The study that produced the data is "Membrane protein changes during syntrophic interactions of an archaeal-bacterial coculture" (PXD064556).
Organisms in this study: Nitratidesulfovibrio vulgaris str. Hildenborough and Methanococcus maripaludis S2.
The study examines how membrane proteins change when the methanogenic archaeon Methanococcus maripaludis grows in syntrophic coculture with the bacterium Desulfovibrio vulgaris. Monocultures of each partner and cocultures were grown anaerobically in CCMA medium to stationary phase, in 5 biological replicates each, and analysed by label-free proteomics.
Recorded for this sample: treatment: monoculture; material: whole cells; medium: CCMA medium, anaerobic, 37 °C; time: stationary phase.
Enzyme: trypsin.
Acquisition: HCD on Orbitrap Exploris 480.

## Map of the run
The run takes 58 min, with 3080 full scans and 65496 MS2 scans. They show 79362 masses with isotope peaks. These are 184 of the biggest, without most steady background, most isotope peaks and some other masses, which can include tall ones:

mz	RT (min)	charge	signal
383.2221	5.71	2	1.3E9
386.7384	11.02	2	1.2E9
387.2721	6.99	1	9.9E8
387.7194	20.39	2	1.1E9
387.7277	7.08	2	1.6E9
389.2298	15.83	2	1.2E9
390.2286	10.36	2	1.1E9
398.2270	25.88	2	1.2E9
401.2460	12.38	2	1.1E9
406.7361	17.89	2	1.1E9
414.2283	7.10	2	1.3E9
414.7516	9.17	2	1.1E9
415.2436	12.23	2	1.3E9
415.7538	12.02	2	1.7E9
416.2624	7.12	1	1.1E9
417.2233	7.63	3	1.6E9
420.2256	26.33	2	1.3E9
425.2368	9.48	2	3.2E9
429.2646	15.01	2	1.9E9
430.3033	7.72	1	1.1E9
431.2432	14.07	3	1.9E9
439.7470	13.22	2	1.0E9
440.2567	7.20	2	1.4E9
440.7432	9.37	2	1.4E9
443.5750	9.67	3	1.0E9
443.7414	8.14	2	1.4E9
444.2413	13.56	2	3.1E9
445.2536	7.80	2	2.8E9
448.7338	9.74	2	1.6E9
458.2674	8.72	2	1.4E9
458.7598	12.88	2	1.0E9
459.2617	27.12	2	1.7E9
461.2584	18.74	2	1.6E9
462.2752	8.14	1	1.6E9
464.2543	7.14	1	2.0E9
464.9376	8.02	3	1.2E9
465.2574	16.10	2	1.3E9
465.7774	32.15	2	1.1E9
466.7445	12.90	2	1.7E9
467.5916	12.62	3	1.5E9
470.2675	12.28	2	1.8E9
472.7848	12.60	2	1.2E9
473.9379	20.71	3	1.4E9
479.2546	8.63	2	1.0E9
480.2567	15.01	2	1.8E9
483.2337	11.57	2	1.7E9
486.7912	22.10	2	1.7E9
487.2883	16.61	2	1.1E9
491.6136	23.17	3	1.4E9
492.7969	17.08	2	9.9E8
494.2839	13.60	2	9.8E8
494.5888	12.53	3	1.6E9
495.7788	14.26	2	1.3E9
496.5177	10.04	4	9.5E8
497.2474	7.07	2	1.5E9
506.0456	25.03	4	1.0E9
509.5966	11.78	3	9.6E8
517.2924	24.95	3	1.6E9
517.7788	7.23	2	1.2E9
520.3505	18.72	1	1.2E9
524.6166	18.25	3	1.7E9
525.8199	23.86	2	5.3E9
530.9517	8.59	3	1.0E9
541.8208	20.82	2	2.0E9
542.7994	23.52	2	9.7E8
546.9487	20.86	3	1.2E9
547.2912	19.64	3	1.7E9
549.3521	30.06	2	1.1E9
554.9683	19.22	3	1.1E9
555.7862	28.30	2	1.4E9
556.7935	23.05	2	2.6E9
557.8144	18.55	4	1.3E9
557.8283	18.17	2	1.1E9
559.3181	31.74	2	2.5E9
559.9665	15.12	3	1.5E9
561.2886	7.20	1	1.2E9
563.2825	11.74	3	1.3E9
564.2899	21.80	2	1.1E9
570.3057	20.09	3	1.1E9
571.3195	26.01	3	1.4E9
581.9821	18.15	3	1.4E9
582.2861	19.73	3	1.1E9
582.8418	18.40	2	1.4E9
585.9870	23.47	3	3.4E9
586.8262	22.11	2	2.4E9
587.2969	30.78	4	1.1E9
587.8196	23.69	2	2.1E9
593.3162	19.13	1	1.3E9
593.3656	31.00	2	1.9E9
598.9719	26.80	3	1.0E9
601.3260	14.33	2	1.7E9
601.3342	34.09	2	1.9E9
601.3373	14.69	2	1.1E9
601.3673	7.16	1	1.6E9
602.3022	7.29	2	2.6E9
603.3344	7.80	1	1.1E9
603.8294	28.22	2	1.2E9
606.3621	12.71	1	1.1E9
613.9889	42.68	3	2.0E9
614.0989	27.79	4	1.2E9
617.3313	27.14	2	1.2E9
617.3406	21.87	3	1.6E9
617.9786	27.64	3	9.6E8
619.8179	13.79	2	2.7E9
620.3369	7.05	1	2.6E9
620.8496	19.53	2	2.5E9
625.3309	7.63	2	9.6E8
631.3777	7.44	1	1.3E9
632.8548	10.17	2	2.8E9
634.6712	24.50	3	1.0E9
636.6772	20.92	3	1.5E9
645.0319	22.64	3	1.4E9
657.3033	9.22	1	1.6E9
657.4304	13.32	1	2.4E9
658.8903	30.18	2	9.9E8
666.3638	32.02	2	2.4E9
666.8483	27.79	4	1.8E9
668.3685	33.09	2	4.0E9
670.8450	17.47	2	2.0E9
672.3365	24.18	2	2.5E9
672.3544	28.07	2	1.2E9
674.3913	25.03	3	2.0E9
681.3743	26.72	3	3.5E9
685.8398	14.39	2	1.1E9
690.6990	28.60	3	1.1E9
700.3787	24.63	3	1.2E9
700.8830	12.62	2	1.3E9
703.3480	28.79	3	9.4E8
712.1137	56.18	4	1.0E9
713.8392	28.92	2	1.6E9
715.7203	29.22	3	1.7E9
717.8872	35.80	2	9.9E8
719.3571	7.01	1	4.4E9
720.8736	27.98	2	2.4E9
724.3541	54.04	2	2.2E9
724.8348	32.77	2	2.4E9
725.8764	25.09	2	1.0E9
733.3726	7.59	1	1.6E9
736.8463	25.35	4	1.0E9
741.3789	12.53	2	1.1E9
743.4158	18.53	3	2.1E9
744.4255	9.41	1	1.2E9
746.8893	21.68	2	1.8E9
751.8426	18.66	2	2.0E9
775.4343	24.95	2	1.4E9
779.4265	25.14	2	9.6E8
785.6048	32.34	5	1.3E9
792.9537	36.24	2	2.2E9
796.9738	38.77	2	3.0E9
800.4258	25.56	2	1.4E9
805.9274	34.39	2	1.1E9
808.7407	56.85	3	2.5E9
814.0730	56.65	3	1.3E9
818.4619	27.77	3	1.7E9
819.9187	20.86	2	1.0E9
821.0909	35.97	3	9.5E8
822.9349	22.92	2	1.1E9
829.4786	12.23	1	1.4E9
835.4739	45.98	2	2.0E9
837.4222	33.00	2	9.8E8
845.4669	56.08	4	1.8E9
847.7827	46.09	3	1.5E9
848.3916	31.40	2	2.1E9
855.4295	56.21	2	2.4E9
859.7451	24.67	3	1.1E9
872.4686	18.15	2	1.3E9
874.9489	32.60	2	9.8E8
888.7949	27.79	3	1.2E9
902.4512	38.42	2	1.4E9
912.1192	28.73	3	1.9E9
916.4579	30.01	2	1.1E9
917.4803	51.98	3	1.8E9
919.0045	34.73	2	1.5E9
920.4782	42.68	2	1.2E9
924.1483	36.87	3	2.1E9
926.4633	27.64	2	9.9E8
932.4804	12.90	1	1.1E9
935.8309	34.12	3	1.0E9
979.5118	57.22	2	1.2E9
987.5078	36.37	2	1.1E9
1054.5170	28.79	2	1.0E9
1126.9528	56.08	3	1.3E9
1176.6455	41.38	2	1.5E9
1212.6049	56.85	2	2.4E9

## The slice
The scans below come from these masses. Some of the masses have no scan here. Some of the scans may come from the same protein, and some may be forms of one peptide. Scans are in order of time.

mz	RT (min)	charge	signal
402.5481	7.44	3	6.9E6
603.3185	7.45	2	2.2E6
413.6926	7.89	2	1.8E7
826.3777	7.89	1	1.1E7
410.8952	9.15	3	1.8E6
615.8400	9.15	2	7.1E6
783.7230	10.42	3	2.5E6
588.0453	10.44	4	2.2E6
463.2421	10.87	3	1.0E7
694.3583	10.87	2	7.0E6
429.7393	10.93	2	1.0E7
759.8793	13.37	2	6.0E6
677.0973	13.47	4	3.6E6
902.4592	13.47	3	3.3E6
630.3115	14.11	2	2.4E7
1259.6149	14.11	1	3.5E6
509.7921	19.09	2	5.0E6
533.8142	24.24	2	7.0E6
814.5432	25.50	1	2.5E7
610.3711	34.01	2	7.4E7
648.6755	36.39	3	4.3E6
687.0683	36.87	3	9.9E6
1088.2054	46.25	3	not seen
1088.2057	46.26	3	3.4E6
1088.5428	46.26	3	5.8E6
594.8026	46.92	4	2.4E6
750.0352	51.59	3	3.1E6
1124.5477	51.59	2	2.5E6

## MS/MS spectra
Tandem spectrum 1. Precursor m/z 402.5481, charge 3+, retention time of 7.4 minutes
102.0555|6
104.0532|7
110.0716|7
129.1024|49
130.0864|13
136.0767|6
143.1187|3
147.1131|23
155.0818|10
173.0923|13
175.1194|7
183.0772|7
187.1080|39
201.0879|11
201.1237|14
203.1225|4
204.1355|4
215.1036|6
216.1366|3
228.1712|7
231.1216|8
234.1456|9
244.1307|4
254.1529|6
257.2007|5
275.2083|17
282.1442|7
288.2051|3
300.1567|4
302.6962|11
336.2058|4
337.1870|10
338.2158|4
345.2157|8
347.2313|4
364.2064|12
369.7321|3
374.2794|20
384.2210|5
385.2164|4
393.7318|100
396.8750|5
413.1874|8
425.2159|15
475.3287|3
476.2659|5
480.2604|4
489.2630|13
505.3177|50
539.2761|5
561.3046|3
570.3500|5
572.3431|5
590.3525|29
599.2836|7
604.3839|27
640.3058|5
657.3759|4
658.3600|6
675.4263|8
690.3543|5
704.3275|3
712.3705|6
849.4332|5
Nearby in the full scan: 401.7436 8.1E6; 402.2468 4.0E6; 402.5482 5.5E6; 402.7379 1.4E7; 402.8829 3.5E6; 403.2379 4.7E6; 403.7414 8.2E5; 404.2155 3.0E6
Ions assigned:
y1	147.1131
y2	204.1355
y5	599.2836
y6	712.3705
y7	849.4332
y7^2	425.2159
y8^2	489.2630
y9^3	364.2064
y1-18	129.1024
y1-17	130.0864
y2-17	187.1080
y8-18^2	480.2604
b4-18	476.2659
a2	201.1237
precursor-17^3	396.8750
immonium E	102.0555
immonium H	110.0716
Candidate: DIKHIEEHGK, 0.99
From: tRNA-splicing ligase RtcB (rtcB, Q6LXF9)
Probably co-isolated: EAVMVKK (2+, m/z 402.74): b2 201.0879, y2 275.2083, b3 300.1567, y3 374.2794, y4 505.3177, b6 658.3600, y6 675.4263

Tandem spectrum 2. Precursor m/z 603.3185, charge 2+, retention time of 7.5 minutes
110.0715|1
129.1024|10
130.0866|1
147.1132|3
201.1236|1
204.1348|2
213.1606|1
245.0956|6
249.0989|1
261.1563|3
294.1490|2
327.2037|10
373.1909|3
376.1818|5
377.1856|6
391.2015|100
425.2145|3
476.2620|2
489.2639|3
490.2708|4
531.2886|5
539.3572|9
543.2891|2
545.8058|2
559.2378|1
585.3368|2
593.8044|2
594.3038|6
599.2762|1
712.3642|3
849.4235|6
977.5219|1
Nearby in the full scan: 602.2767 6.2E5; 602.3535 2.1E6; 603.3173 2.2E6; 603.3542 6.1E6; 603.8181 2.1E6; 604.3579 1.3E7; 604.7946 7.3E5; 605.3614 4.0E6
Same neutral mass as scan 1, at another charge and at about the same time. Shared peaks include scan 1's y1, y2, y5, y6, y7, y7^2 and y8^2.
Ions assigned:
y1	147.1132
y2	204.1348
y5	599.2762
y6	712.3642
y7	849.4235
y7^2	425.2145
y8	977.5219
y8^2	489.2639
y9^2	545.8058
y1-18	129.1024
y1-17	130.0866
b4-18	476.2620
a2	201.1236
immonium H	110.0715
Candidate: DIKHIEEHGK, 0.99
From: tRNA-splicing ligase RtcB (rtcB, Q6LXF9)

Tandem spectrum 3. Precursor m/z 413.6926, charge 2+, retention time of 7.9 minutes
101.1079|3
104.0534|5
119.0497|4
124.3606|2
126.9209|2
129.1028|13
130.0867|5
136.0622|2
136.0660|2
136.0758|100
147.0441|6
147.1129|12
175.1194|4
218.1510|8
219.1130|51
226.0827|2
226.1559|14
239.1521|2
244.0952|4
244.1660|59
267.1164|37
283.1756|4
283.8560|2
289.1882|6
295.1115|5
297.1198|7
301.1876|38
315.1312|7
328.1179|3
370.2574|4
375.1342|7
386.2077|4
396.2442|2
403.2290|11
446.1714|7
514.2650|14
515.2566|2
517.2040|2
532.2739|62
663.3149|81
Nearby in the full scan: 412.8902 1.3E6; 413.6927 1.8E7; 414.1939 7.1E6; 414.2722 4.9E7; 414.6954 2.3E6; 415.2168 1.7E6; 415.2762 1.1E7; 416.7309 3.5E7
Ions assigned:
y1	147.1129
y2	218.1510
y3	289.1882
y4	403.2290
y5	532.2739
y6	663.3149
b2	295.1115
y1-18	129.1028
y1-17	130.0867
y4-17	386.2077
y5-18	514.2650
a2	267.1164
internal EN-18	226.0827
internal EN	244.0952
internal ENA-18	297.1198
internal ENA	315.1312
internal MEN	375.1342
internal MENA	446.1714
immonium K	101.1079
immonium M	104.0534
immonium Y	136.0758
Candidate: YMENAAK, 0.99
From: tRNA-splicing ligase RtcB (rtcB, Q6LXF9)

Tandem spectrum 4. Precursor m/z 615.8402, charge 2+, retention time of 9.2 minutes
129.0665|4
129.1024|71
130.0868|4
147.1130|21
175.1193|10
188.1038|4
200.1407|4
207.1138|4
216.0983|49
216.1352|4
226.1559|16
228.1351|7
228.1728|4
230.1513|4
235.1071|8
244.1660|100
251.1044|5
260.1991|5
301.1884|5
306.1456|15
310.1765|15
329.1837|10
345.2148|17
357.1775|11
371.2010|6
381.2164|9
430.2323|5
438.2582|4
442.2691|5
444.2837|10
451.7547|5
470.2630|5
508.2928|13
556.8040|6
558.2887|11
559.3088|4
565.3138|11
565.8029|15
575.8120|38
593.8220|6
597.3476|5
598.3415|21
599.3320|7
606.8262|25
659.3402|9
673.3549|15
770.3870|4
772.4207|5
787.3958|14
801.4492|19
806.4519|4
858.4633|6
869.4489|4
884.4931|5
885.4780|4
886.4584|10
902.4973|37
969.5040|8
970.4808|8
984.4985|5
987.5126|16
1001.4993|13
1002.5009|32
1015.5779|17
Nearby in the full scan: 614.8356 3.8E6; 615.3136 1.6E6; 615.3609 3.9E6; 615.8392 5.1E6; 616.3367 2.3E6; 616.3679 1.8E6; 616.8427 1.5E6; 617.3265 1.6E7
Ions assigned:
y1	147.1130
y2	244.1660
y3	345.2148
y4	444.2837
y5	559.3088
y6	673.3549
y7	801.4492
y8	902.4973
y8^2	451.7547
y9	1015.5779
y9^2	508.2928
y10^2	565.3138
b2	216.0983
b3	329.1837
b4	430.2323
b7	787.3958
b8	886.4584
b9	987.5126
y1-18	129.1024
y1-17	130.0868
y2-18	226.1559
y8-18	884.4931
y8-17	885.4780
y10-17^2	556.8040
b8-17	869.4489
b9-18	969.5040
b9-17	970.4808
a2	188.1038
a3	301.1884
precursor-18^2	606.8262
internal NL-28	200.1407
internal NL	228.1351
internal TK	230.1513
Candidate: TNLTKNDVTPK, 0.99
From: tRNA-splicing ligase RtcB (rtcB, Q6LXF9)

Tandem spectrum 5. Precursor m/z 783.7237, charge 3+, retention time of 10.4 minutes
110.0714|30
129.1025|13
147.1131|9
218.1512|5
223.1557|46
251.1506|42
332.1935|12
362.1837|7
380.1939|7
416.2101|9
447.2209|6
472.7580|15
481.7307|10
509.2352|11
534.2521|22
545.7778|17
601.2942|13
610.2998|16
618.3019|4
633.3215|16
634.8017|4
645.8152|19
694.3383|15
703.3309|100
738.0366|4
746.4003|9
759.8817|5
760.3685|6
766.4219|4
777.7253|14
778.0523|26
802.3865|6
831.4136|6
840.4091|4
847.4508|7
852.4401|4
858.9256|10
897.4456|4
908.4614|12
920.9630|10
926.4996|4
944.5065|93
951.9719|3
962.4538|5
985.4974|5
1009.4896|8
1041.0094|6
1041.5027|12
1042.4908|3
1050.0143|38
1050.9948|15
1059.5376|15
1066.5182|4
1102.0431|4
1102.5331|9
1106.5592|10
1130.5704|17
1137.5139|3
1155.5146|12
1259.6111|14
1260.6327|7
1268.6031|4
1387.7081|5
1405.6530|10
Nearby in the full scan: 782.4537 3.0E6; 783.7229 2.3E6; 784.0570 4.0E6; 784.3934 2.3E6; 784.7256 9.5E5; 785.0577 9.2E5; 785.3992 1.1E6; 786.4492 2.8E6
Ions assigned:
y1	147.1131
y2	218.1512
y3	332.1935
y4	447.2209
y5	534.2521
y6	633.3215
y7	746.4003
y8	847.4508
y9	944.5065
y9^2	472.7580
y10	1059.5376
y11	1130.5704
y12	1259.6111
y13	1387.7081
y14^2	759.8817
y16^2	852.4401
y17^2	920.9630
y18^2	985.4974
y19^2	1050.0143
y20^2	1106.5592
y20^3	738.0366
b2	251.1506
b3	380.1939
b4	509.2352
b7	831.4136
b7^2	416.2101
b8	962.4538
b8^2	481.7307
b9^2	545.7778
b10^2	610.2998
b11^2	645.8152
b12	1405.6530
b12^2	703.3309
b14^2	802.3865
b15^2	858.9256
b16^2	908.4614
b17^2	951.9719
b18^2	1009.4896
b19^2	1066.5182
b20^2	1102.0431
y1-18	129.1025
y9-18	926.4996
y19-18^2	1041.0094
b3-18	362.1837
b10-18^2	601.2942
a2	223.1557
precursor-18^3	777.7253
precursor-17^3	778.0523
immonium H	110.0714
y19-18^2 iso1	1041.5027
Candidate: HIEEHGKMKEADPTLVSDNAK, 0.99
From: tRNA-splicing ligase RtcB (rtcB, Q6LXF9)

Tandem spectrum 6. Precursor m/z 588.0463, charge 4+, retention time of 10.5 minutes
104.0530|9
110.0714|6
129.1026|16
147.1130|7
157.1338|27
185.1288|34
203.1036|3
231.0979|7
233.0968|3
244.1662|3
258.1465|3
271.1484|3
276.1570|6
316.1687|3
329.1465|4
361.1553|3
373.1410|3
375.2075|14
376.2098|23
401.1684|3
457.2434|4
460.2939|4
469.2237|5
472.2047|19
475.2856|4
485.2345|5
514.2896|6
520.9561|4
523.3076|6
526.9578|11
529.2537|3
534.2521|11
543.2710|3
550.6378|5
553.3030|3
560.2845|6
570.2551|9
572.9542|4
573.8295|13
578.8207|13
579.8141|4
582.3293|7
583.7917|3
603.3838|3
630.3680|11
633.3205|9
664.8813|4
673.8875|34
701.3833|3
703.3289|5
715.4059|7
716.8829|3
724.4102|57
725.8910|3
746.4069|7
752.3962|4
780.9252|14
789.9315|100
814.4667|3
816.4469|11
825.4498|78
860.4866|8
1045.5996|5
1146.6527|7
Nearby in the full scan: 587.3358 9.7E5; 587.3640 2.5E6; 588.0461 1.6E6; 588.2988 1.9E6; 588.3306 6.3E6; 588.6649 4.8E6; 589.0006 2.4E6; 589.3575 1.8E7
Same neutral mass as scan 5, in a different charge state and at about the same time. Recurring here: scan 5's y1, y5, y6 and y7.
Ions assigned:
y1	147.1130
y5	534.2521
y6	633.3205
y7	746.4069
b12^3	469.2237
b15^3	572.9542
y1-18	129.1026
precursor-17^4	583.7917
immonium M	104.0530
immonium H	110.0714
Candidate: HIEEHGKMKEADPTLVSDNAK, 0.90
From: tRNA-splicing ligase RtcB (rtcB, Q6LXF9)
Probably co-isolated: IAMTSITGKGAEKAKEK (3+, m/z 588.33): b2 185.1288, y2 276.1570, b3 316.1687, y4 475.2856, y5 603.3838, y8 860.4866, y10 1045.5996, y11 1146.6527

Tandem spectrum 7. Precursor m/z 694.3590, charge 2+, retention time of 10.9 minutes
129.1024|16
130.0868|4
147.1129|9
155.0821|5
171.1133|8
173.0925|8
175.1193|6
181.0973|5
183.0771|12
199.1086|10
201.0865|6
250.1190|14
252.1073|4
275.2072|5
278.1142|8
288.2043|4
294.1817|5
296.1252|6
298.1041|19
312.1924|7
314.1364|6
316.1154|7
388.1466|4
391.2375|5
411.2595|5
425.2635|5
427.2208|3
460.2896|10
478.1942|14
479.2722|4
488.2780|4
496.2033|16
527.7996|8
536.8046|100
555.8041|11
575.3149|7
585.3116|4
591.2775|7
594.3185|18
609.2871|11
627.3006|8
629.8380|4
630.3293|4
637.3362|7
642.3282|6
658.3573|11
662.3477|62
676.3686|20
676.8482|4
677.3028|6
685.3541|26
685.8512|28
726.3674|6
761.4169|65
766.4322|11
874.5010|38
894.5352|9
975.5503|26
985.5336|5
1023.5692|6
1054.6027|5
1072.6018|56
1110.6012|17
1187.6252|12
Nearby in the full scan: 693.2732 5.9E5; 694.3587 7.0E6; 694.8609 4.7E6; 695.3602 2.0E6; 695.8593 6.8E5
Ions assigned:
y1	147.1129
y2	275.2072
y4	460.2896
y5	575.3149
y6	662.3477
y7	761.4169
y8	874.5010
y9	975.5503
y9^2	488.2780
y10	1072.6018
y10^2	536.8046
y11	1187.6252
y11^2	594.3185
y12^2	629.8380
b2	201.0865
b3	316.1154
b6	627.3006
b7	726.3674
y1-18	129.1024
y1-17	130.0868
y9-18^2	479.2722
y10-18^2	527.7996
y11-18^2	585.3116
b2-18	183.0771
b3-18	298.1041
b5-18	496.2033
b6-18	609.2871
a2	173.0925
precursor-18^2	685.3541
precursor-17^2	685.8512
internal PT-28	171.1133
internal PT-18	181.0973
internal PT	199.1086
internal PTL-18	294.1817
internal DPT-18	296.1252
internal PTL	312.1924
internal DPT	314.1364
internal SDNA	388.1466
internal PTLV	411.2595
internal DPTL	427.2208
Candidate: EADPTLVSDNAKK, 0.99
From: tRNA-splicing ligase RtcB (rtcB, Q6LXF9)

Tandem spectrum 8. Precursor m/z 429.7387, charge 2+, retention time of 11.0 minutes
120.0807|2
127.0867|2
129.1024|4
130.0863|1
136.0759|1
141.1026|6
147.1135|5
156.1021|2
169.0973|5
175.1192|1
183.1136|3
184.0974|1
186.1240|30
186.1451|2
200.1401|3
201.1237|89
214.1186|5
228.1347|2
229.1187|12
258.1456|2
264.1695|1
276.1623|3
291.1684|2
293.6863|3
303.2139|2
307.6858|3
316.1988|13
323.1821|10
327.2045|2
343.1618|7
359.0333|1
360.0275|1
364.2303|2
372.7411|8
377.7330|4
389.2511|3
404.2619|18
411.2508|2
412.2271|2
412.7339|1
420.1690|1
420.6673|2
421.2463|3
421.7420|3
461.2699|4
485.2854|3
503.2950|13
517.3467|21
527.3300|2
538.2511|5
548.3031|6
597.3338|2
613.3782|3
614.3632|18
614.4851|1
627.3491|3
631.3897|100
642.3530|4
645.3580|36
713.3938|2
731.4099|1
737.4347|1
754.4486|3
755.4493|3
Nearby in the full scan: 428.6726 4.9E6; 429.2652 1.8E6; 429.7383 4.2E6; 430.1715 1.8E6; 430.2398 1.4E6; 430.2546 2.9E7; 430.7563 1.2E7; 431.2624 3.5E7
Ions assigned:
y1	147.1135
y3	291.1684
y5	461.2699
y6	548.3031
y7	645.3580
y7^2	323.1821
b2	214.1186
y1-18	129.1024
y1-17	130.0863
y7-18	627.3491
a2	186.1240
internal GLG	228.1347
internal SGL	258.1456
Candidate: NVPSGLGSK, 0.85
From: tRNA-splicing ligase RtcB (rtcB, Q6LXF9)

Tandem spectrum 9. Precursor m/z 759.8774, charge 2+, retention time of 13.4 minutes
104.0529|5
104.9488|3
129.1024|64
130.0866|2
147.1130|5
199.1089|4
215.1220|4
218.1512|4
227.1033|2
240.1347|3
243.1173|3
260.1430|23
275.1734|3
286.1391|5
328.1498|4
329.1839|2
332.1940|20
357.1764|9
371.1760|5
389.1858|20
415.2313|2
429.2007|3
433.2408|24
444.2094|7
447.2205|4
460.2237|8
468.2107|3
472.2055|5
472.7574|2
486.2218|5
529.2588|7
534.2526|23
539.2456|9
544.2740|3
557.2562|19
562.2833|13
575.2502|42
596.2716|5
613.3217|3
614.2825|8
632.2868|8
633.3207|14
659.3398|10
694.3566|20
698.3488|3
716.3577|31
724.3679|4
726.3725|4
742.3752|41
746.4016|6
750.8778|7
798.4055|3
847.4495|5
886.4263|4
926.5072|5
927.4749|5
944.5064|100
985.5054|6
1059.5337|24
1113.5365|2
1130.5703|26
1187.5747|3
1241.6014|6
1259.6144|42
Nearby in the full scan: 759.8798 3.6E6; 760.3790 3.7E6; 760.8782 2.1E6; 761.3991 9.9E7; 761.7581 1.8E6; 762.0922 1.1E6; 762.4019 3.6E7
Relative to scan 5, this peptide measures about 830.41 Da lighter. The peaks in common include that scan's y6, y7, y8, y9, y9^2, y10, y11 and y12. Shifted by that mass: scan 5's b12 to 575.2502 (b5 here).
Ions assigned:
y1	147.1130
y2	218.1512
y3	332.1940
y4	447.2205
y5	534.2526
y6	633.3207
y7	746.4016
y8	847.4495
y9	944.5064
y9^2	472.7574
y10	1059.5337
y11	1130.5703
y12	1259.6144
y13^2	694.3566
b2	260.1430
b3	389.1858
b4	460.2237
b5	575.2502
b9	985.5054
y1-18	129.1024
y1-17	130.0866
y9-17	927.4749
y11-17	1113.5365
y12-18	1241.6014
b2-17	243.1173
b3-18	371.1760
precursor-18^2	750.8778
internal PT	199.1089
internal KEA	329.1839
internal KEAD	444.2094
internal PTLVSD	613.3217
immonium M	104.0529
Candidate: MKEADPTLVSDNAK, 0.99
From: tRNA-splicing ligase RtcB (rtcB, Q6LXF9)

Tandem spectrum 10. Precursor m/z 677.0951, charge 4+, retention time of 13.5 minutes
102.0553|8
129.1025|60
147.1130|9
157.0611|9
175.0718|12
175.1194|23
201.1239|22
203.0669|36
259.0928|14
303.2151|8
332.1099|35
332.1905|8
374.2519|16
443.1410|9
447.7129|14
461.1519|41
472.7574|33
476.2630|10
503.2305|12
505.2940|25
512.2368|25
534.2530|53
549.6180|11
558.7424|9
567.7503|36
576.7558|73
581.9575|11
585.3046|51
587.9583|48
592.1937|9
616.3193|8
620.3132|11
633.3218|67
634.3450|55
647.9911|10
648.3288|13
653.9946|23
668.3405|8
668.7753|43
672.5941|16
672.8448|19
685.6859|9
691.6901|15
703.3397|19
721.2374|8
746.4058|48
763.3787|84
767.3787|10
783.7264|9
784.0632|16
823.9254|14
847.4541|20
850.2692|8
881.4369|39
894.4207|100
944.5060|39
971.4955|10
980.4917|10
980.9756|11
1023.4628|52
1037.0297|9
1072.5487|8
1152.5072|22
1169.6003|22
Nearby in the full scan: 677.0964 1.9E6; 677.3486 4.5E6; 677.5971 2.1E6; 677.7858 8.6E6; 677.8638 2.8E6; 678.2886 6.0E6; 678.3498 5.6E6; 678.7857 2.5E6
Against scan 6, this peptide measures about 356.20 Da heavier. Shared peaks include scan 6's y1, y5, y6 and y7. Moved by the same mass, divided by the ion's charge: that scan's b12^3 to 587.9583 (b15^3 here), b15^3 to 691.6901 (b18^3 here).
Ions assigned:
y1	147.1130
y3	332.1905
y5	534.2530
y6	633.3218
y7	746.4058
y8	847.4541
y9	944.5060
y9^2	472.7574
y21^3	783.7264
b14^2	823.9254
b14^3	549.6180
b15^2	881.4369
b15^3	587.9583
b16^3	620.3132
b17^2	980.4917
b17^3	653.9946
b18^2	1037.0297
b18^3	691.6901
y1-18	129.1025
b4-18	476.2630
b10-18	1169.6003
b10-18^2	585.3046
a2	201.1239
precursor-18^4	672.5941
precursor-17^4	672.8448
immonium E	102.0553
y21^3 iso1	784.0632
Candidate: DIKHIEEHGKMKEADPTLVSDNAK, 0.90
From: tRNA-splicing ligase RtcB (rtcB, Q6LXF9)
Probably co-isolated: SDEEMEEMAKR (2+, m/z 677.79): y1 175.1194, b2 203.0669, y2 303.2151, b3 332.1099, y3 374.2519, b4 461.1519, y4 505.2940, b5 592.1937, b6 721.2374, y6 763.3787, y7 894.4207, y8 1023.4628, y9 1152.5072

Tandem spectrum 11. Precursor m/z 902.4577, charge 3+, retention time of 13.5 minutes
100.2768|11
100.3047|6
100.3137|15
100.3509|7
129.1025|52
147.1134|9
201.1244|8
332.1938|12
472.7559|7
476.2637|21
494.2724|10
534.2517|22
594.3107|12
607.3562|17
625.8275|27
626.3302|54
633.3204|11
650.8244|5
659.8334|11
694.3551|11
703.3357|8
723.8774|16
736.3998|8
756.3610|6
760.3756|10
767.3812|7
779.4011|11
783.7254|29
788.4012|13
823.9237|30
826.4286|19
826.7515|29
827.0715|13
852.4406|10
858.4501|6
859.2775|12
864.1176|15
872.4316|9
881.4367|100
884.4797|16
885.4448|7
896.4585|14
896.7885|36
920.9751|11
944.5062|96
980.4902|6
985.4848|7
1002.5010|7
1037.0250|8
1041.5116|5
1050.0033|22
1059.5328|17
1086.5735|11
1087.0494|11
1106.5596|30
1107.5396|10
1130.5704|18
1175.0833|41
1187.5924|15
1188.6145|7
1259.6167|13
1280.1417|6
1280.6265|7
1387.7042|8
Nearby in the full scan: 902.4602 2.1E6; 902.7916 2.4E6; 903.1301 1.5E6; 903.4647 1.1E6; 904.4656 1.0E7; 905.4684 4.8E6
The same neutral mass as scan 10, at another charge and at about the same time. Shared peaks include that scan's b18^2, y1, y3, y5, y6, y9, y9^2 and y21^3.
Ions assigned:
y1	147.1134
y3	332.1938
y5	534.2517
y6	633.3204
y9	944.5062
y9^2	472.7559
y11	1130.5704
y12	1259.6167
y13	1387.7042
y13^2	694.3551
y16^2	852.4406
y17^2	920.9751
y18^2	985.4848
y19^2	1050.0033
y20^2	1106.5596
y21^2	1175.0833
y21^3	783.7254
y23^3	864.1176
b4	494.2724
b5	607.3562
b6	736.3998
b8	1002.5010
b9	1059.5328
b10^2	594.3107
b11^2	659.8334
b12^2	723.8774
b13^2	788.4012
b14^2	823.9237
b15^2	881.4367
b17^2	980.4902
b18^2	1037.0250
b19^2	1086.5735
b21^2	1187.5924
b23^2	1280.1417
y1-18	129.1025
b4-18	476.2637
b9-18	1041.5116
b11-18^2	650.8244
b13-18^2	779.4011
b15-18^2	872.4316
a2	201.1244
precursor-18^3	896.4585
precursor-17^3	896.7885
Candidate: DIKHIEEHGKMKEADPTLVSDNAK, 0.99
From: tRNA-splicing ligase RtcB (rtcB, Q6LXF9)

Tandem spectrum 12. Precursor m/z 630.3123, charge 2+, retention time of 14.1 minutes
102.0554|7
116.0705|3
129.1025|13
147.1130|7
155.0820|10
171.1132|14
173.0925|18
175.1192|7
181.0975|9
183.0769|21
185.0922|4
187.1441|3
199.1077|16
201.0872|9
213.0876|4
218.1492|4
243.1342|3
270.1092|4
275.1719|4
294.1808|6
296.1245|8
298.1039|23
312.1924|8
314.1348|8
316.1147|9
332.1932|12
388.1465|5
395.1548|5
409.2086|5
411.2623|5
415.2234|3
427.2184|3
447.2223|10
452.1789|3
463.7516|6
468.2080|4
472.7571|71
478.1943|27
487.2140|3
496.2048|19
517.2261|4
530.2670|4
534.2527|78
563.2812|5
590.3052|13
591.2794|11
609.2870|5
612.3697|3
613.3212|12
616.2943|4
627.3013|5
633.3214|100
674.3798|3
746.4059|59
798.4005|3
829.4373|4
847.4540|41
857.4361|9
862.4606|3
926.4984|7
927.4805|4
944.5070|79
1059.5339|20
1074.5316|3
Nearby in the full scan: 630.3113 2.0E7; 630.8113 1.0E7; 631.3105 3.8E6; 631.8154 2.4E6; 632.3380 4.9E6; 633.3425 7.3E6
Against scan 7, the neutral mass is about 128.09 Da lighter. Shared peaks include scan 7's b2, b3, b6 and y1. Moved by the same mass: that scan's y4 to 332.1932 (y3 here), y5 to 447.2223 (y4 here), y6 to 534.2527 (y5 here), y7 to 633.3214 (y6 here), y8 to 746.4059 (y7 here).
Ions assigned:
y1	147.1130
y2	218.1492
y3	332.1932
y4	447.2223
y5	534.2527
y6	633.3214
y7	746.4059
y8	847.4540
y9	944.5070
y9^2	472.7571
y10	1059.5339
y10^2	530.2670
b2	201.0872
b3	316.1147
b6	627.3013
y1-18	129.1025
y5-17	517.2261
y6-17	616.2943
y8-18	829.4373
y8-18^2	415.2234
y9-18	926.4984
y9-17	927.4805
y9-18^2	463.7516
b2-18	183.0769
b3-18	298.1039
b4-18	395.1548
b5-18	496.2048
b6-18	609.2870
a1	102.0554
a2	173.0925
internal PT-28	171.1132
internal PT-18	181.0975
internal DP-28	185.0922
internal PT	199.1077
internal DP	213.0876
internal PTL-18	294.1808
internal DPT-18	296.1245
internal PTL	312.1924
internal DPT	314.1348
internal SDNA	388.1465
internal PTLV	411.2623
internal DPTL	427.2184
internal PTLVSD	613.3212
Candidate: EADPTLVSDNAK, 0.99
From: tRNA-splicing ligase RtcB (rtcB, Q6LXF9)

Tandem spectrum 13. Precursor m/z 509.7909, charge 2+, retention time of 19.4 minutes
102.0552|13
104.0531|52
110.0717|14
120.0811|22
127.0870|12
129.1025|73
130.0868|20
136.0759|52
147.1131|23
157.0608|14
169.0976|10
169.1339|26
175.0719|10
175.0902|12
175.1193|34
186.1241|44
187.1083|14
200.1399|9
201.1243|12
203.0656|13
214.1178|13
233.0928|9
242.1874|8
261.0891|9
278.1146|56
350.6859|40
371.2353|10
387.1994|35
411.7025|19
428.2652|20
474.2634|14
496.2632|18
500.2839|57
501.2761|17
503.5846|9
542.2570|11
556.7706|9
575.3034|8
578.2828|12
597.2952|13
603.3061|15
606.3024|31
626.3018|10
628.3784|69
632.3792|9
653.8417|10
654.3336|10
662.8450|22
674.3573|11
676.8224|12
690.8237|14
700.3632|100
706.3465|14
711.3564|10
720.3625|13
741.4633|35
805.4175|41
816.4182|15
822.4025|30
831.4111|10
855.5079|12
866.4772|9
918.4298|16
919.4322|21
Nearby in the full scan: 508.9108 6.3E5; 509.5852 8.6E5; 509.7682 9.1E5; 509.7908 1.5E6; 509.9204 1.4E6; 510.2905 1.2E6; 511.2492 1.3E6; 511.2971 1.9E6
Ions assigned:
y1	175.1193
y3	387.1994
y4	500.2839
y5	628.3784
y6	741.4633
y6^2	371.2353
y7	855.5079
b2	278.1146
b5	632.3792
b2-17	261.0891
precursor-17^2	501.2761
immonium Y	136.0759
Candidate: YNIKLPDR, 0.99
From: tRNA-splicing ligase RtcB (rtcB, Q6LXF9)

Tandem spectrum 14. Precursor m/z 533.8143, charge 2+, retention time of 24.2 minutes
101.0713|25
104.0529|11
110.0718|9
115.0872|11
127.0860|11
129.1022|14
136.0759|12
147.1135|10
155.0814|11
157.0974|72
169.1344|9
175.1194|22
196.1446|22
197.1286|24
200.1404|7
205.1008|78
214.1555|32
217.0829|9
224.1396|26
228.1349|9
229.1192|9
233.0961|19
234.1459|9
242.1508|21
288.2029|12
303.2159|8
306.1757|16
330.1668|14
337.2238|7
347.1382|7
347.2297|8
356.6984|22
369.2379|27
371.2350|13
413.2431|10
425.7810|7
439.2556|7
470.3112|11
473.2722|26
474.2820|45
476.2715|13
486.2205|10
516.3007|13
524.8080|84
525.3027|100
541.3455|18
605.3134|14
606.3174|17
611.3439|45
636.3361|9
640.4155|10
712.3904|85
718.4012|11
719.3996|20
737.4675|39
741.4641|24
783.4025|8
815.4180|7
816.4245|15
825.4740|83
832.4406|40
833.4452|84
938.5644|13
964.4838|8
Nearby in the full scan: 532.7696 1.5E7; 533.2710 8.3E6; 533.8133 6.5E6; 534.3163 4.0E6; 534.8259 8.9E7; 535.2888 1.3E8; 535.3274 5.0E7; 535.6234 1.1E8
Ions assigned:
y1	175.1194
y2	288.2029
y3	474.2820
y4	611.3439
y4^2	306.1757
y5	712.3904
y5^2	356.6984
y6	825.4740
y6^2	413.2431
y7	938.5644
b2	242.1508
b2-18	224.1396
b3-18	337.2238
b4-17	439.2556
a1	101.0713
a2	214.1555
precursor-18^2	524.8080
precursor-17^2	525.3027
immonium H	110.0718
Candidate: QLITHWIR, 0.99
From: tRNA-splicing ligase RtcB (rtcB, Q6LXF9)
Probably co-isolated: TMNLEELSK (2+, m/z 532.77): y1 147.1135, b2 233.0961, y2 234.1459, b3 347.1382, y3 347.2297, y4 476.2715, y5 605.3134, y6 718.4012, y7 832.4406

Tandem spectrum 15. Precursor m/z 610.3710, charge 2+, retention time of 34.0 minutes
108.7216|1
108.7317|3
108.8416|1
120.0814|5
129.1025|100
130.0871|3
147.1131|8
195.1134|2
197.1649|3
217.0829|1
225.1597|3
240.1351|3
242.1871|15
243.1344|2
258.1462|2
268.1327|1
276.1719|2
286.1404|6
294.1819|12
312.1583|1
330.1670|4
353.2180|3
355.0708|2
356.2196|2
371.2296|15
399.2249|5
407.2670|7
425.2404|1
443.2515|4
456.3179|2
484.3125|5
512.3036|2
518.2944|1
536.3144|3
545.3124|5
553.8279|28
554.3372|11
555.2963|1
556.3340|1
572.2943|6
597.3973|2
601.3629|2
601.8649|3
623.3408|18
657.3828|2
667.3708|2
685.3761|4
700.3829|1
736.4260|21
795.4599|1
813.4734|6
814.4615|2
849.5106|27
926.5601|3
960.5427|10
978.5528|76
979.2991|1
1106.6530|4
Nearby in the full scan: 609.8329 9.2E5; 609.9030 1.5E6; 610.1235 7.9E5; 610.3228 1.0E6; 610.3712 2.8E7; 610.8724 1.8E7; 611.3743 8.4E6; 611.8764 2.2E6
Ions assigned:
y1	147.1131
y2	294.1819
y3	407.2670
y4	536.3144
y5	623.3408
y6	736.4260
y7	849.5106
y8	978.5528
y9	1106.6530
y9^2	553.8279
b2	242.1871
b3	371.2296
b4	484.3125
b5	597.3973
b7	813.4734
b8	926.5601
y1-18	129.1025
y1-17	130.0871
y2-18	276.1719
y4-18	518.2944
y8-18	960.5427
y9-17^2	545.3124
b2-17	225.1597
b3-18	353.2180
b7-18	795.4599
a4	456.3179
precursor-18^2	601.3629
internal SE	217.0829
internal KE-18	240.1351
internal EL	243.1344
internal KE	258.1462
internal LSE-18	312.1583
internal LSE	330.1670
internal ELL	356.2196
internal ELLS	443.2515
immonium F	120.0814
Candidate: LKELLSEIFK, 0.99
From: tRNA-splicing ligase RtcB (rtcB, Q6LXF9)

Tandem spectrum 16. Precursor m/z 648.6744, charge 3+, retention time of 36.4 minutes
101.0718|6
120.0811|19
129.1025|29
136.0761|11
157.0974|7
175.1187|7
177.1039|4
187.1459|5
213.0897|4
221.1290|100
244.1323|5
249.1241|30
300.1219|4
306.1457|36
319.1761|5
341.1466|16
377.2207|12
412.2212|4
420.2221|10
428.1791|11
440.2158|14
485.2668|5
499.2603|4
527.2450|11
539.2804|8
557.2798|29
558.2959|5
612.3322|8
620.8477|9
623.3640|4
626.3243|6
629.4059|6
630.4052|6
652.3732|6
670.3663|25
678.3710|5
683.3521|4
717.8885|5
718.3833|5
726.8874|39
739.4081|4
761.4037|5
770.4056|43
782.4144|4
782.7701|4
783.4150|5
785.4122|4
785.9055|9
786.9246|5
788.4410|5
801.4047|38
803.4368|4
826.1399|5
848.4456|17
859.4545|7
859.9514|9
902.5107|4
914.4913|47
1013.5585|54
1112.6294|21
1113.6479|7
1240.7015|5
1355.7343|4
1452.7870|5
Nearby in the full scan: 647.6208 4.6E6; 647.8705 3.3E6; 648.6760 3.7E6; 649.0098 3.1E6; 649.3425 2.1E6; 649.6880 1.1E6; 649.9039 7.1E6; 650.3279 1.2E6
Ions assigned:
y1	175.1187
y3	319.1761
y4	420.2221
y5	557.2798
y6	670.3663
y7	801.4047
y8	914.4913
y9	1013.5585
y10	1112.6294
y11	1240.7015
y11^2	620.8477
y13^2	726.8874
y14^2	770.4056
y16^2	848.4456
b2	249.1241
b3	306.1457
y11-17^2	612.3322
y13-18^2	717.8885
y13-17^2	718.3833
y14-18^2	761.4037
a2	221.1290
internal GV-28	129.1025
internal GV	157.0974
internal PD	213.0897
internal GVS	244.1323
internal SPD	300.1219
internal PDQ	341.1466
internal SPDQ	428.1791
internal PDQV	440.2158
internal PDQVV	539.2804
internal PDQVVL	652.3732
immonium Q	101.0718
immonium F	120.0811
Candidate: TFGVSPDQVVLMIHTGSR, 0.99
From: tRNA-splicing ligase RtcB (rtcB, Q6LXF9)

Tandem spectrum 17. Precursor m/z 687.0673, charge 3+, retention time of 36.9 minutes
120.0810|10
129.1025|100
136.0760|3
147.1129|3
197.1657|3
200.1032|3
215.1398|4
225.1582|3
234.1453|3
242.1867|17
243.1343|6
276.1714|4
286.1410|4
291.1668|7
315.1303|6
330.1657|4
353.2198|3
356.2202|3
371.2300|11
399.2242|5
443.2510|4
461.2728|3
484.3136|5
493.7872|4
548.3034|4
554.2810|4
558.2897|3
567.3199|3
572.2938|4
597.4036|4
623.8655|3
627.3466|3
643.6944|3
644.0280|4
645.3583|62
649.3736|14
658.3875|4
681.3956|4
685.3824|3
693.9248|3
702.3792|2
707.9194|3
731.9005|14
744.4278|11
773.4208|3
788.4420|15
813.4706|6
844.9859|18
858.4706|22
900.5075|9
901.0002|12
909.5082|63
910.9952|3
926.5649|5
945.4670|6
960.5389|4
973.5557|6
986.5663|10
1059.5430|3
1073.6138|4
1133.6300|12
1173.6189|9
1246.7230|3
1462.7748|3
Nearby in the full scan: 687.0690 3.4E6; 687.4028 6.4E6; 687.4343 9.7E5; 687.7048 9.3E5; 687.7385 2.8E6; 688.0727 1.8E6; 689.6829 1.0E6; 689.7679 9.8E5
Compared with scan 15, the neutral mass is about 839.45 Da heavier. Shared peaks include that scan's b2, b3, b4, b5, b7, b8 and y1. Shifted by that mass, divided by the ion's charge: that scan's y2 to 1133.6300 (y11 here), y3 to 1246.7230 (y12 here), y9^2 to 973.5557 (y18^2 here).
Ions assigned:
y1	147.1129
y2	234.1453
y3	291.1668
y5	461.2728
y6	548.3034
y7	645.3583
y8	744.4278
y9	858.4706
y10	986.5663
y10^2	493.7872
y11	1133.6300
y11^2	567.3199
y12	1246.7230
y12^2	623.8655
y14^2	731.9005
y15^2	788.4420
y16^2	844.9859
y17^2	909.5082
y18^2	973.5557
b2	242.1867
b3	371.2300
b4	484.3136
b5	597.4036
b7	813.4706
b8	926.5649
b11^2	658.3875
b12^2	707.9194
y1-18	129.1025
y7-18	627.3466
y17-18^2	900.5075
y17-17^2	901.0002
b2-17	225.1582
b3-18	353.2198
b11-18^2	649.3736
precursor-17^3	681.3956
internal EL-28	215.1398
internal EL	243.1343
internal FK	276.1714
internal LSE	330.1657
internal ELL	356.2202
internal ELLS	443.2510
immonium F	120.0810
Candidate: LKELLSEIFKNVPSGLGSK, 0.99
From: tRNA-splicing ligase RtcB (rtcB, Q6LXF9)

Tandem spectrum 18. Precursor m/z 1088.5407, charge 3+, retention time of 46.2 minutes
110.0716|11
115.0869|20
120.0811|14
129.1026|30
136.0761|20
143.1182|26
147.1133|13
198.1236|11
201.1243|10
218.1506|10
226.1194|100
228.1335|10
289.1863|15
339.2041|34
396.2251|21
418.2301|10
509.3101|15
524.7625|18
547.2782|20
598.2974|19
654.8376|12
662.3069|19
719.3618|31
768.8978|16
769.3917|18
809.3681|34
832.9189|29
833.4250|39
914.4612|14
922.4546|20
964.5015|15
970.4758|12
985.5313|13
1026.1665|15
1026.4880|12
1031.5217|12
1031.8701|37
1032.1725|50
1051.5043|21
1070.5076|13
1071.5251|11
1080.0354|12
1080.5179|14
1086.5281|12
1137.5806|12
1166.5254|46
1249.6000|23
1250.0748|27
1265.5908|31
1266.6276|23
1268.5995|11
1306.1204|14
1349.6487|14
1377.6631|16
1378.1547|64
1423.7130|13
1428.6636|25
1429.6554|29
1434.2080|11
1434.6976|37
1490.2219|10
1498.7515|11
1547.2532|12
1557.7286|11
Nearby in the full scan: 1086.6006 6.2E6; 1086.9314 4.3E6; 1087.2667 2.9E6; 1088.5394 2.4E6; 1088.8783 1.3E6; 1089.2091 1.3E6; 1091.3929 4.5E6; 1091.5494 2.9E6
Ions assigned:
y1	147.1133
y2	218.1506
y3	289.1863
y4	418.2301
y5	547.2782
y6	662.3069
y7	809.3681
y8	922.4546
y9	1051.5043
y10	1166.5254
y11	1265.5908
y12	1428.6636
y23^2	1306.1204
y24^2	1349.6487
y25^2	1378.1547
y26^2	1434.6976
y28^2	1547.2532
b4	396.2251
b5	509.3101
y1-18	129.1026
y2-17	201.1243
y27-17^2	1490.2219
a2	143.1182
internal LPQ	339.2041
immonium H	110.0716
immonium F	120.0811
immonium Y	136.0761
y12 iso1	1429.6554
Candidate: GLPQLGSLGSGN[+0.9840]HFLEVQYVDEIFDEEAAK, 0.55 or GLPQLGSLGSGNHFLEVQ[+0.9840]YVDEIFDEEAAK, 0.30 or GLPQLGSLGSGNHFLEVQYVDEIFDEEAAK isolated at M+1, 0.05
From: tRNA-splicing ligase RtcB (rtcB, Q6LXF9)

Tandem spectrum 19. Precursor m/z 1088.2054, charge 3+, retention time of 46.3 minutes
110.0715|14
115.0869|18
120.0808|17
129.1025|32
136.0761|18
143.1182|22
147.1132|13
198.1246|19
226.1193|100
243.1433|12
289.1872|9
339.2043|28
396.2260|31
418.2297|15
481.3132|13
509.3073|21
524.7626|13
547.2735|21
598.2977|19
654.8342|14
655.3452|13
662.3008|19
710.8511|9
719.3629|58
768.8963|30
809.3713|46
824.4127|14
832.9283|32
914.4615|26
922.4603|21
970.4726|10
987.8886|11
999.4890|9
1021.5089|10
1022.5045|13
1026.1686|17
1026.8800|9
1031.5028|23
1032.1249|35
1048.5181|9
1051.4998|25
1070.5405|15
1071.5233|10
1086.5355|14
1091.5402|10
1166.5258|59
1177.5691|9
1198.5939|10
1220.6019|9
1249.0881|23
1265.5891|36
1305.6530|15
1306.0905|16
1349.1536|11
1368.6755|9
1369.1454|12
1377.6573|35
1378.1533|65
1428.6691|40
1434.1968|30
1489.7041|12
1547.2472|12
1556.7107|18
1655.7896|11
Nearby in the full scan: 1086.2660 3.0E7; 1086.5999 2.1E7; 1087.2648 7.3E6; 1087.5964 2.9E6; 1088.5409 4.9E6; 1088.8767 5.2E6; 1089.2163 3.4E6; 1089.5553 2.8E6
Ions assigned:
y1	147.1132
y3	289.1872
y4	418.2297
y5	547.2735
y6	662.3008
y7	809.3713
y8	922.4603
y9	1051.4998
y10	1166.5258
y11	1265.5891
y12	1428.6691
y13	1556.7107
y14	1655.7896
y18^2	1091.5402
y22^2	1249.0881
y24^2	1349.1536
y25^2	1377.6573
y26^2	1434.1968
y28^3	1031.5028
b4	396.2260
b5	509.3073
y1-18	129.1025
y25-17^2	1369.1454
y27-17^2	1489.7041
a2	143.1182
a5	481.3132
internal PQ-28	198.1246
internal PQ	226.1193
internal LPQ	339.2043
immonium H	110.0715
immonium F	120.0808
immonium Y	136.0761
y25^2 iso1	1378.1533
Candidate: GLPQLGSLGSGNHFLEVQYVDEIFDEEAAK, 0.99
From: tRNA-splicing ligase RtcB (rtcB, Q6LXF9)

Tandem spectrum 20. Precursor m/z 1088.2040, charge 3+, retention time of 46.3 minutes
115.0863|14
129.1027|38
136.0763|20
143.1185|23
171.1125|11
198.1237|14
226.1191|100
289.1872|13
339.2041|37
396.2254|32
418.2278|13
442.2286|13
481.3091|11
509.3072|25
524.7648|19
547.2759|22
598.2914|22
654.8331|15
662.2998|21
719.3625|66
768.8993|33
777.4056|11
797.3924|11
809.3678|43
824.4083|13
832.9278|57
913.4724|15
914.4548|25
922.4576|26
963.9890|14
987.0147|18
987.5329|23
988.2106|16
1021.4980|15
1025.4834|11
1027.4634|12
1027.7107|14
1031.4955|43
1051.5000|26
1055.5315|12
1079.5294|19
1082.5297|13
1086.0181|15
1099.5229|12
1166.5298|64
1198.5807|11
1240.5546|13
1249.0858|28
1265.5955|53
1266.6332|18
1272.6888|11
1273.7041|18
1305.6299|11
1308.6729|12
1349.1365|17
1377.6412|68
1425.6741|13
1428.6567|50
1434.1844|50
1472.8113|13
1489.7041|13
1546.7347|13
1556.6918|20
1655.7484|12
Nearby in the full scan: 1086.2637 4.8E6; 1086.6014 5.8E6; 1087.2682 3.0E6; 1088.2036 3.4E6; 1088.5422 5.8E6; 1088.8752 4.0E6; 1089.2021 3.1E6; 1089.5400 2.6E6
The same precursor as scan 19 and at about the same time. Recurring here: scan 19's y11, y12, y13, y22^2, y24^2, y25^2, y26^2 and y28^3.
Ions assigned:
y3	289.1872
y4	418.2278
y5	547.2759
y6	662.2998
y7	809.3678
y8	922.4576
y9	1051.5000
y10	1166.5298
y11	1265.5955
y12	1428.6567
y13	1556.6918
y14	1655.7484
y22^2	1249.0858
y23^2	1305.6299
y24^2	1349.1365
y25^2	1377.6412
y26^2	1434.1844
y28^2	1546.7347
y28^3	1031.4955
b2	171.1125
b4	396.2254
b5	509.3072
y1-18	129.1027
y22-17^2	1240.5546
y26-17^2	1425.6741
y27-17^2	1489.7041
a2	143.1185
precursor-17^3	1082.5297
internal PQ-28	198.1237
internal PQ	226.1191
internal LPQ	339.2041
immonium Y	136.0763
Candidate: GLPQLGSLGSGNHFLEVQYVDEIFDEEAAK, 0.99
From: tRNA-splicing ligase RtcB (rtcB, Q6LXF9)

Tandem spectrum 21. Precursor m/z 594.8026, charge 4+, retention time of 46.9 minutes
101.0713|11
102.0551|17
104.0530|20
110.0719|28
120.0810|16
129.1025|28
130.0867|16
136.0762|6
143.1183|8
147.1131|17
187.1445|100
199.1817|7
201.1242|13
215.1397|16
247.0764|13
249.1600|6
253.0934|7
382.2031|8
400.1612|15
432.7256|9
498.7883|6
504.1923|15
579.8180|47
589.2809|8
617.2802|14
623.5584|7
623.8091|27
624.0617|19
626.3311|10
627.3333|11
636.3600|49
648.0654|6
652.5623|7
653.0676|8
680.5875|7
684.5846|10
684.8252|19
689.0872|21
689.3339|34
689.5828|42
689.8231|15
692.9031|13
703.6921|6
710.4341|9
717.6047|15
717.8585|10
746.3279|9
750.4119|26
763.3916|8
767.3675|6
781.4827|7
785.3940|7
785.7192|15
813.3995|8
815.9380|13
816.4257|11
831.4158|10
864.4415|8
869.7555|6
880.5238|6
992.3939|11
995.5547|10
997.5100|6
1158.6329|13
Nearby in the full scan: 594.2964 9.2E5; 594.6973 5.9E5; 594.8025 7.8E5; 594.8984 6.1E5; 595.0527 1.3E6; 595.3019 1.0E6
Ions assigned:
y1	147.1131
y6	710.4341
y7	781.4827
y9	995.5547
y10	1158.6329
y10^2	579.8180
y11^2	636.3600
y12^2	692.9031
y13^2	750.4119
y14^2	815.9380
b5	504.1923
b6	617.2802
b7	746.3279
b9	992.3939
y1-18	129.1025
y1-17	130.0867
a6	589.2809
immonium E	102.0551
immonium M	104.0530
immonium H	110.0719
immonium Y	136.0762
Candidate: TSAEDLEMDIIYDVAHNIAKK, 0.99
From: tRNA-splicing ligase RtcB (rtcB, Q6LXF9)

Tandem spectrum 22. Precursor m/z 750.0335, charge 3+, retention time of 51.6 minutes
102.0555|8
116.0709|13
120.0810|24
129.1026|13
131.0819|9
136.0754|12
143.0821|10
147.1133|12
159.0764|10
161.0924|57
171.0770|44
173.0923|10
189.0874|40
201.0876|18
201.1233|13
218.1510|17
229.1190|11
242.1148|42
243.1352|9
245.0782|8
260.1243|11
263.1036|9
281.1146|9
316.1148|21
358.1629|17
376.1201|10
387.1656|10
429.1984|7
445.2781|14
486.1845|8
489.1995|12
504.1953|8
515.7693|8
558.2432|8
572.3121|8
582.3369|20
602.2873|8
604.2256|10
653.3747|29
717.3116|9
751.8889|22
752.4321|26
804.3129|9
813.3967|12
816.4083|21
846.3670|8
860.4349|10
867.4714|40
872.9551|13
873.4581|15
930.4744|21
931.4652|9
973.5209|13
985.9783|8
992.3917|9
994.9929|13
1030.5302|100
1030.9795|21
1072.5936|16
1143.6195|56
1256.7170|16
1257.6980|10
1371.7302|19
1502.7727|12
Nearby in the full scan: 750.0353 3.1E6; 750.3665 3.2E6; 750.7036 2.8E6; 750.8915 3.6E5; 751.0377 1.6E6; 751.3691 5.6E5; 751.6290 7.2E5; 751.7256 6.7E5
Relative to scan 21, this peptide measures about 128.10 Da lighter. Recurring here: scan 21's b5, b9 and y1. Shifted by that mass, divided by the ion's charge: scan 21's y6 to 582.3369 (y5 here), y7 to 653.3747 (y6 here), y9 to 867.4714 (y8 here), y10 to 1030.5302 (y9 here), y10^2 to 515.7693 (y9^2 here).
Ions assigned:
y1	147.1133
y2	218.1510
y4	445.2781
y5	582.3369
y6	653.3747
y8	867.4714
y9	1030.5302
y9^2	515.7693
y10	1143.6195
y10^2	572.3121
y12	1371.7302
y13	1502.7727
y13^2	751.8889
y14^2	816.4083
y15^2	872.9551
y16^2	930.4744
y17^2	994.9929
b2	189.0874
b3	260.1243
b5	504.1953
b9	992.3917
y1-18	129.1026
y2-17	201.1233
y17-18^2	985.9783
b2-18	171.0770
b3-18	242.1148
b5-18	486.1845
a2	161.0924
internal SA-28	131.0819
internal SA	159.0764
internal AE-28	173.0923
internal AE	201.0876
internal DL	229.1190
internal LE	243.1352
internal ED	245.0782
internal AED	316.1148
internal EDL	358.1629
internal EMD	376.1201
internal AEDL	429.1984
internal DLEM	489.1995
immonium E	102.0555
immonium Y	136.0754
y15^2 iso1	873.4581
Candidate: TSAEDLEMDIIYDVAHNIAK, 0.99
From: tRNA-splicing ligase RtcB (rtcB, Q6LXF9)

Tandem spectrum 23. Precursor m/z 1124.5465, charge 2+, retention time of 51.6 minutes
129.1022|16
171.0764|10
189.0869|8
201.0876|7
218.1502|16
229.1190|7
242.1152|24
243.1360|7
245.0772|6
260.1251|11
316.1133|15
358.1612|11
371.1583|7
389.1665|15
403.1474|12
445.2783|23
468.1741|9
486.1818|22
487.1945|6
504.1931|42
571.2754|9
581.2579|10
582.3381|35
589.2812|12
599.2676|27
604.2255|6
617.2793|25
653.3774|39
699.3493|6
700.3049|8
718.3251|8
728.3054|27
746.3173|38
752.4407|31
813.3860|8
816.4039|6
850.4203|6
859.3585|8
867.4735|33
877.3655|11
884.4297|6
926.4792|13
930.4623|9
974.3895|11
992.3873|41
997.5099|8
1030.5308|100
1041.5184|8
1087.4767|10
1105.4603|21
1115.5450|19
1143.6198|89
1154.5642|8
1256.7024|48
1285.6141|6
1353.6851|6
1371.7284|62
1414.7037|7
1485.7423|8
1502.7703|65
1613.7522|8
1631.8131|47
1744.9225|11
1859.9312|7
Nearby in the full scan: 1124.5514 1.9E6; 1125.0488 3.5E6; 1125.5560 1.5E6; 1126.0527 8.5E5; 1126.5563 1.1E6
Same neutral mass as scan 22, in a different charge state and at about the same time. Shared peaks include that scan's y6, y8, y9, y10, y12, y13, y14^2 and y16^2.
Ions assigned:
y2	218.1502
y4	445.2783
y5	582.3381
y6	653.3774
y7	752.4407
y8	867.4735
y9	1030.5308
y10	1143.6198
y11	1256.7024
y12	1371.7284
y13	1502.7703
y14	1631.8131
y14^2	816.4039
y15	1744.9225
y16	1859.9312
y16^2	930.4623
b2	189.0869
b3	260.1251
b4	389.1665
b5	504.1931
b6	617.2793
b7	746.3173
b8	877.3655
b9	992.3873
b10	1105.4603
y1-18	129.1022
y13-17	1485.7423
b2-18	171.0764
b3-18	242.1152
b4-18	371.1583
b5-18	486.1818
b6-18	599.2676
b7-18	728.3054
b8-18	859.3585
b9-18	974.3895
b10-18	1087.4767
a6	589.2812
a7	718.3251
precursor-18^2	1115.5450
internal AE	201.0876
internal DL	229.1190
internal LE	243.1360
internal ED	245.0772
internal AED	316.1133
internal EDL	358.1612
internal SAED	403.1474
Candidate: TSAEDLEMDIIYDVAHNIAK, 0.99
From: tRNA-splicing ligase RtcB (rtcB, Q6LXF9)

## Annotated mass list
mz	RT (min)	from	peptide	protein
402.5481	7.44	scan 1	DIKHIEEHGK	rtcB
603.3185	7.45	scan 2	DIKHIEEHGK	rtcB
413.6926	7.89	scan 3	YMENAAK	rtcB
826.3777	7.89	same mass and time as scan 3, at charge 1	YMENAAK	rtcB
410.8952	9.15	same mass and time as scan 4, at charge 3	TNLTKNDVTPK	rtcB
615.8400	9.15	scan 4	TNLTKNDVTPK	rtcB
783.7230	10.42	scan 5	HIEEHGKMKEADPTLVSDNAK	rtcB
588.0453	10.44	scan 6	HIEEHGKMKEADPTLVSDNAK	rtcB
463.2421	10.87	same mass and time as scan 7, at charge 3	EADPTLVSDNAKK	rtcB
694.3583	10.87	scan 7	EADPTLVSDNAKK	rtcB
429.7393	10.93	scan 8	NVPSGLGSK	rtcB
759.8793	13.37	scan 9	MKEADPTLVSDNAK	rtcB
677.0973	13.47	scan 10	DIKHIEEHGKMKEADPTLVSDNAK	rtcB
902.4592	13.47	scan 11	DIKHIEEHGKMKEADPTLVSDNAK	rtcB
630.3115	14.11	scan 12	EADPTLVSDNAK	rtcB
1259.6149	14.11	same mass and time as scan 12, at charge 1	EADPTLVSDNAK	rtcB
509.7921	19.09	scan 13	YNIKLPDR	rtcB
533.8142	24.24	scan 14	QLITHWIR	rtcB
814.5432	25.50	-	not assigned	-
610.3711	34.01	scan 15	LKELLSEIFK	rtcB
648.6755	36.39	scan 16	TFGVSPDQVVLMIHTGSR	rtcB
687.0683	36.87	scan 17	LKELLSEIFKNVPSGLGSK	rtcB
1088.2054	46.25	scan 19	GLPQLGSLGSGNHFLEVQYVDEIFDEEAAK	rtcB
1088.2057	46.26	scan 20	GLPQLGSLGSGNHFLEVQYVDEIFDEEAAK	rtcB
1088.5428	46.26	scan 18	GLPQLGSLGSGN[+0.9840]HFLEVQYVDEIFDEEAAK (modification uncertain)	rtcB
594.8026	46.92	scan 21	TSAEDLEMDIIYDVAHNIAKK	rtcB
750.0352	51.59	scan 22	TSAEDLEMDIIYDVAHNIAK	rtcB
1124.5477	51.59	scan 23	TSAEDLEMDIIYDVAHNIAK	rtcB

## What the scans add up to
- Scans 1, 2, 3, 4, 5, 6, 7, 8, 9, 10, 11, 12, 13, 14, 15, 16, 17, 18, 19, 20, 21, 22 and 23: 17 peptides of tRNA-splicing ligase RtcB (rtcB, Q6LXF9). These scans cover residues 105-134, 165-189, 191-238, 251-257, 259-266, 297-304 and 313-333 of its 480 residues.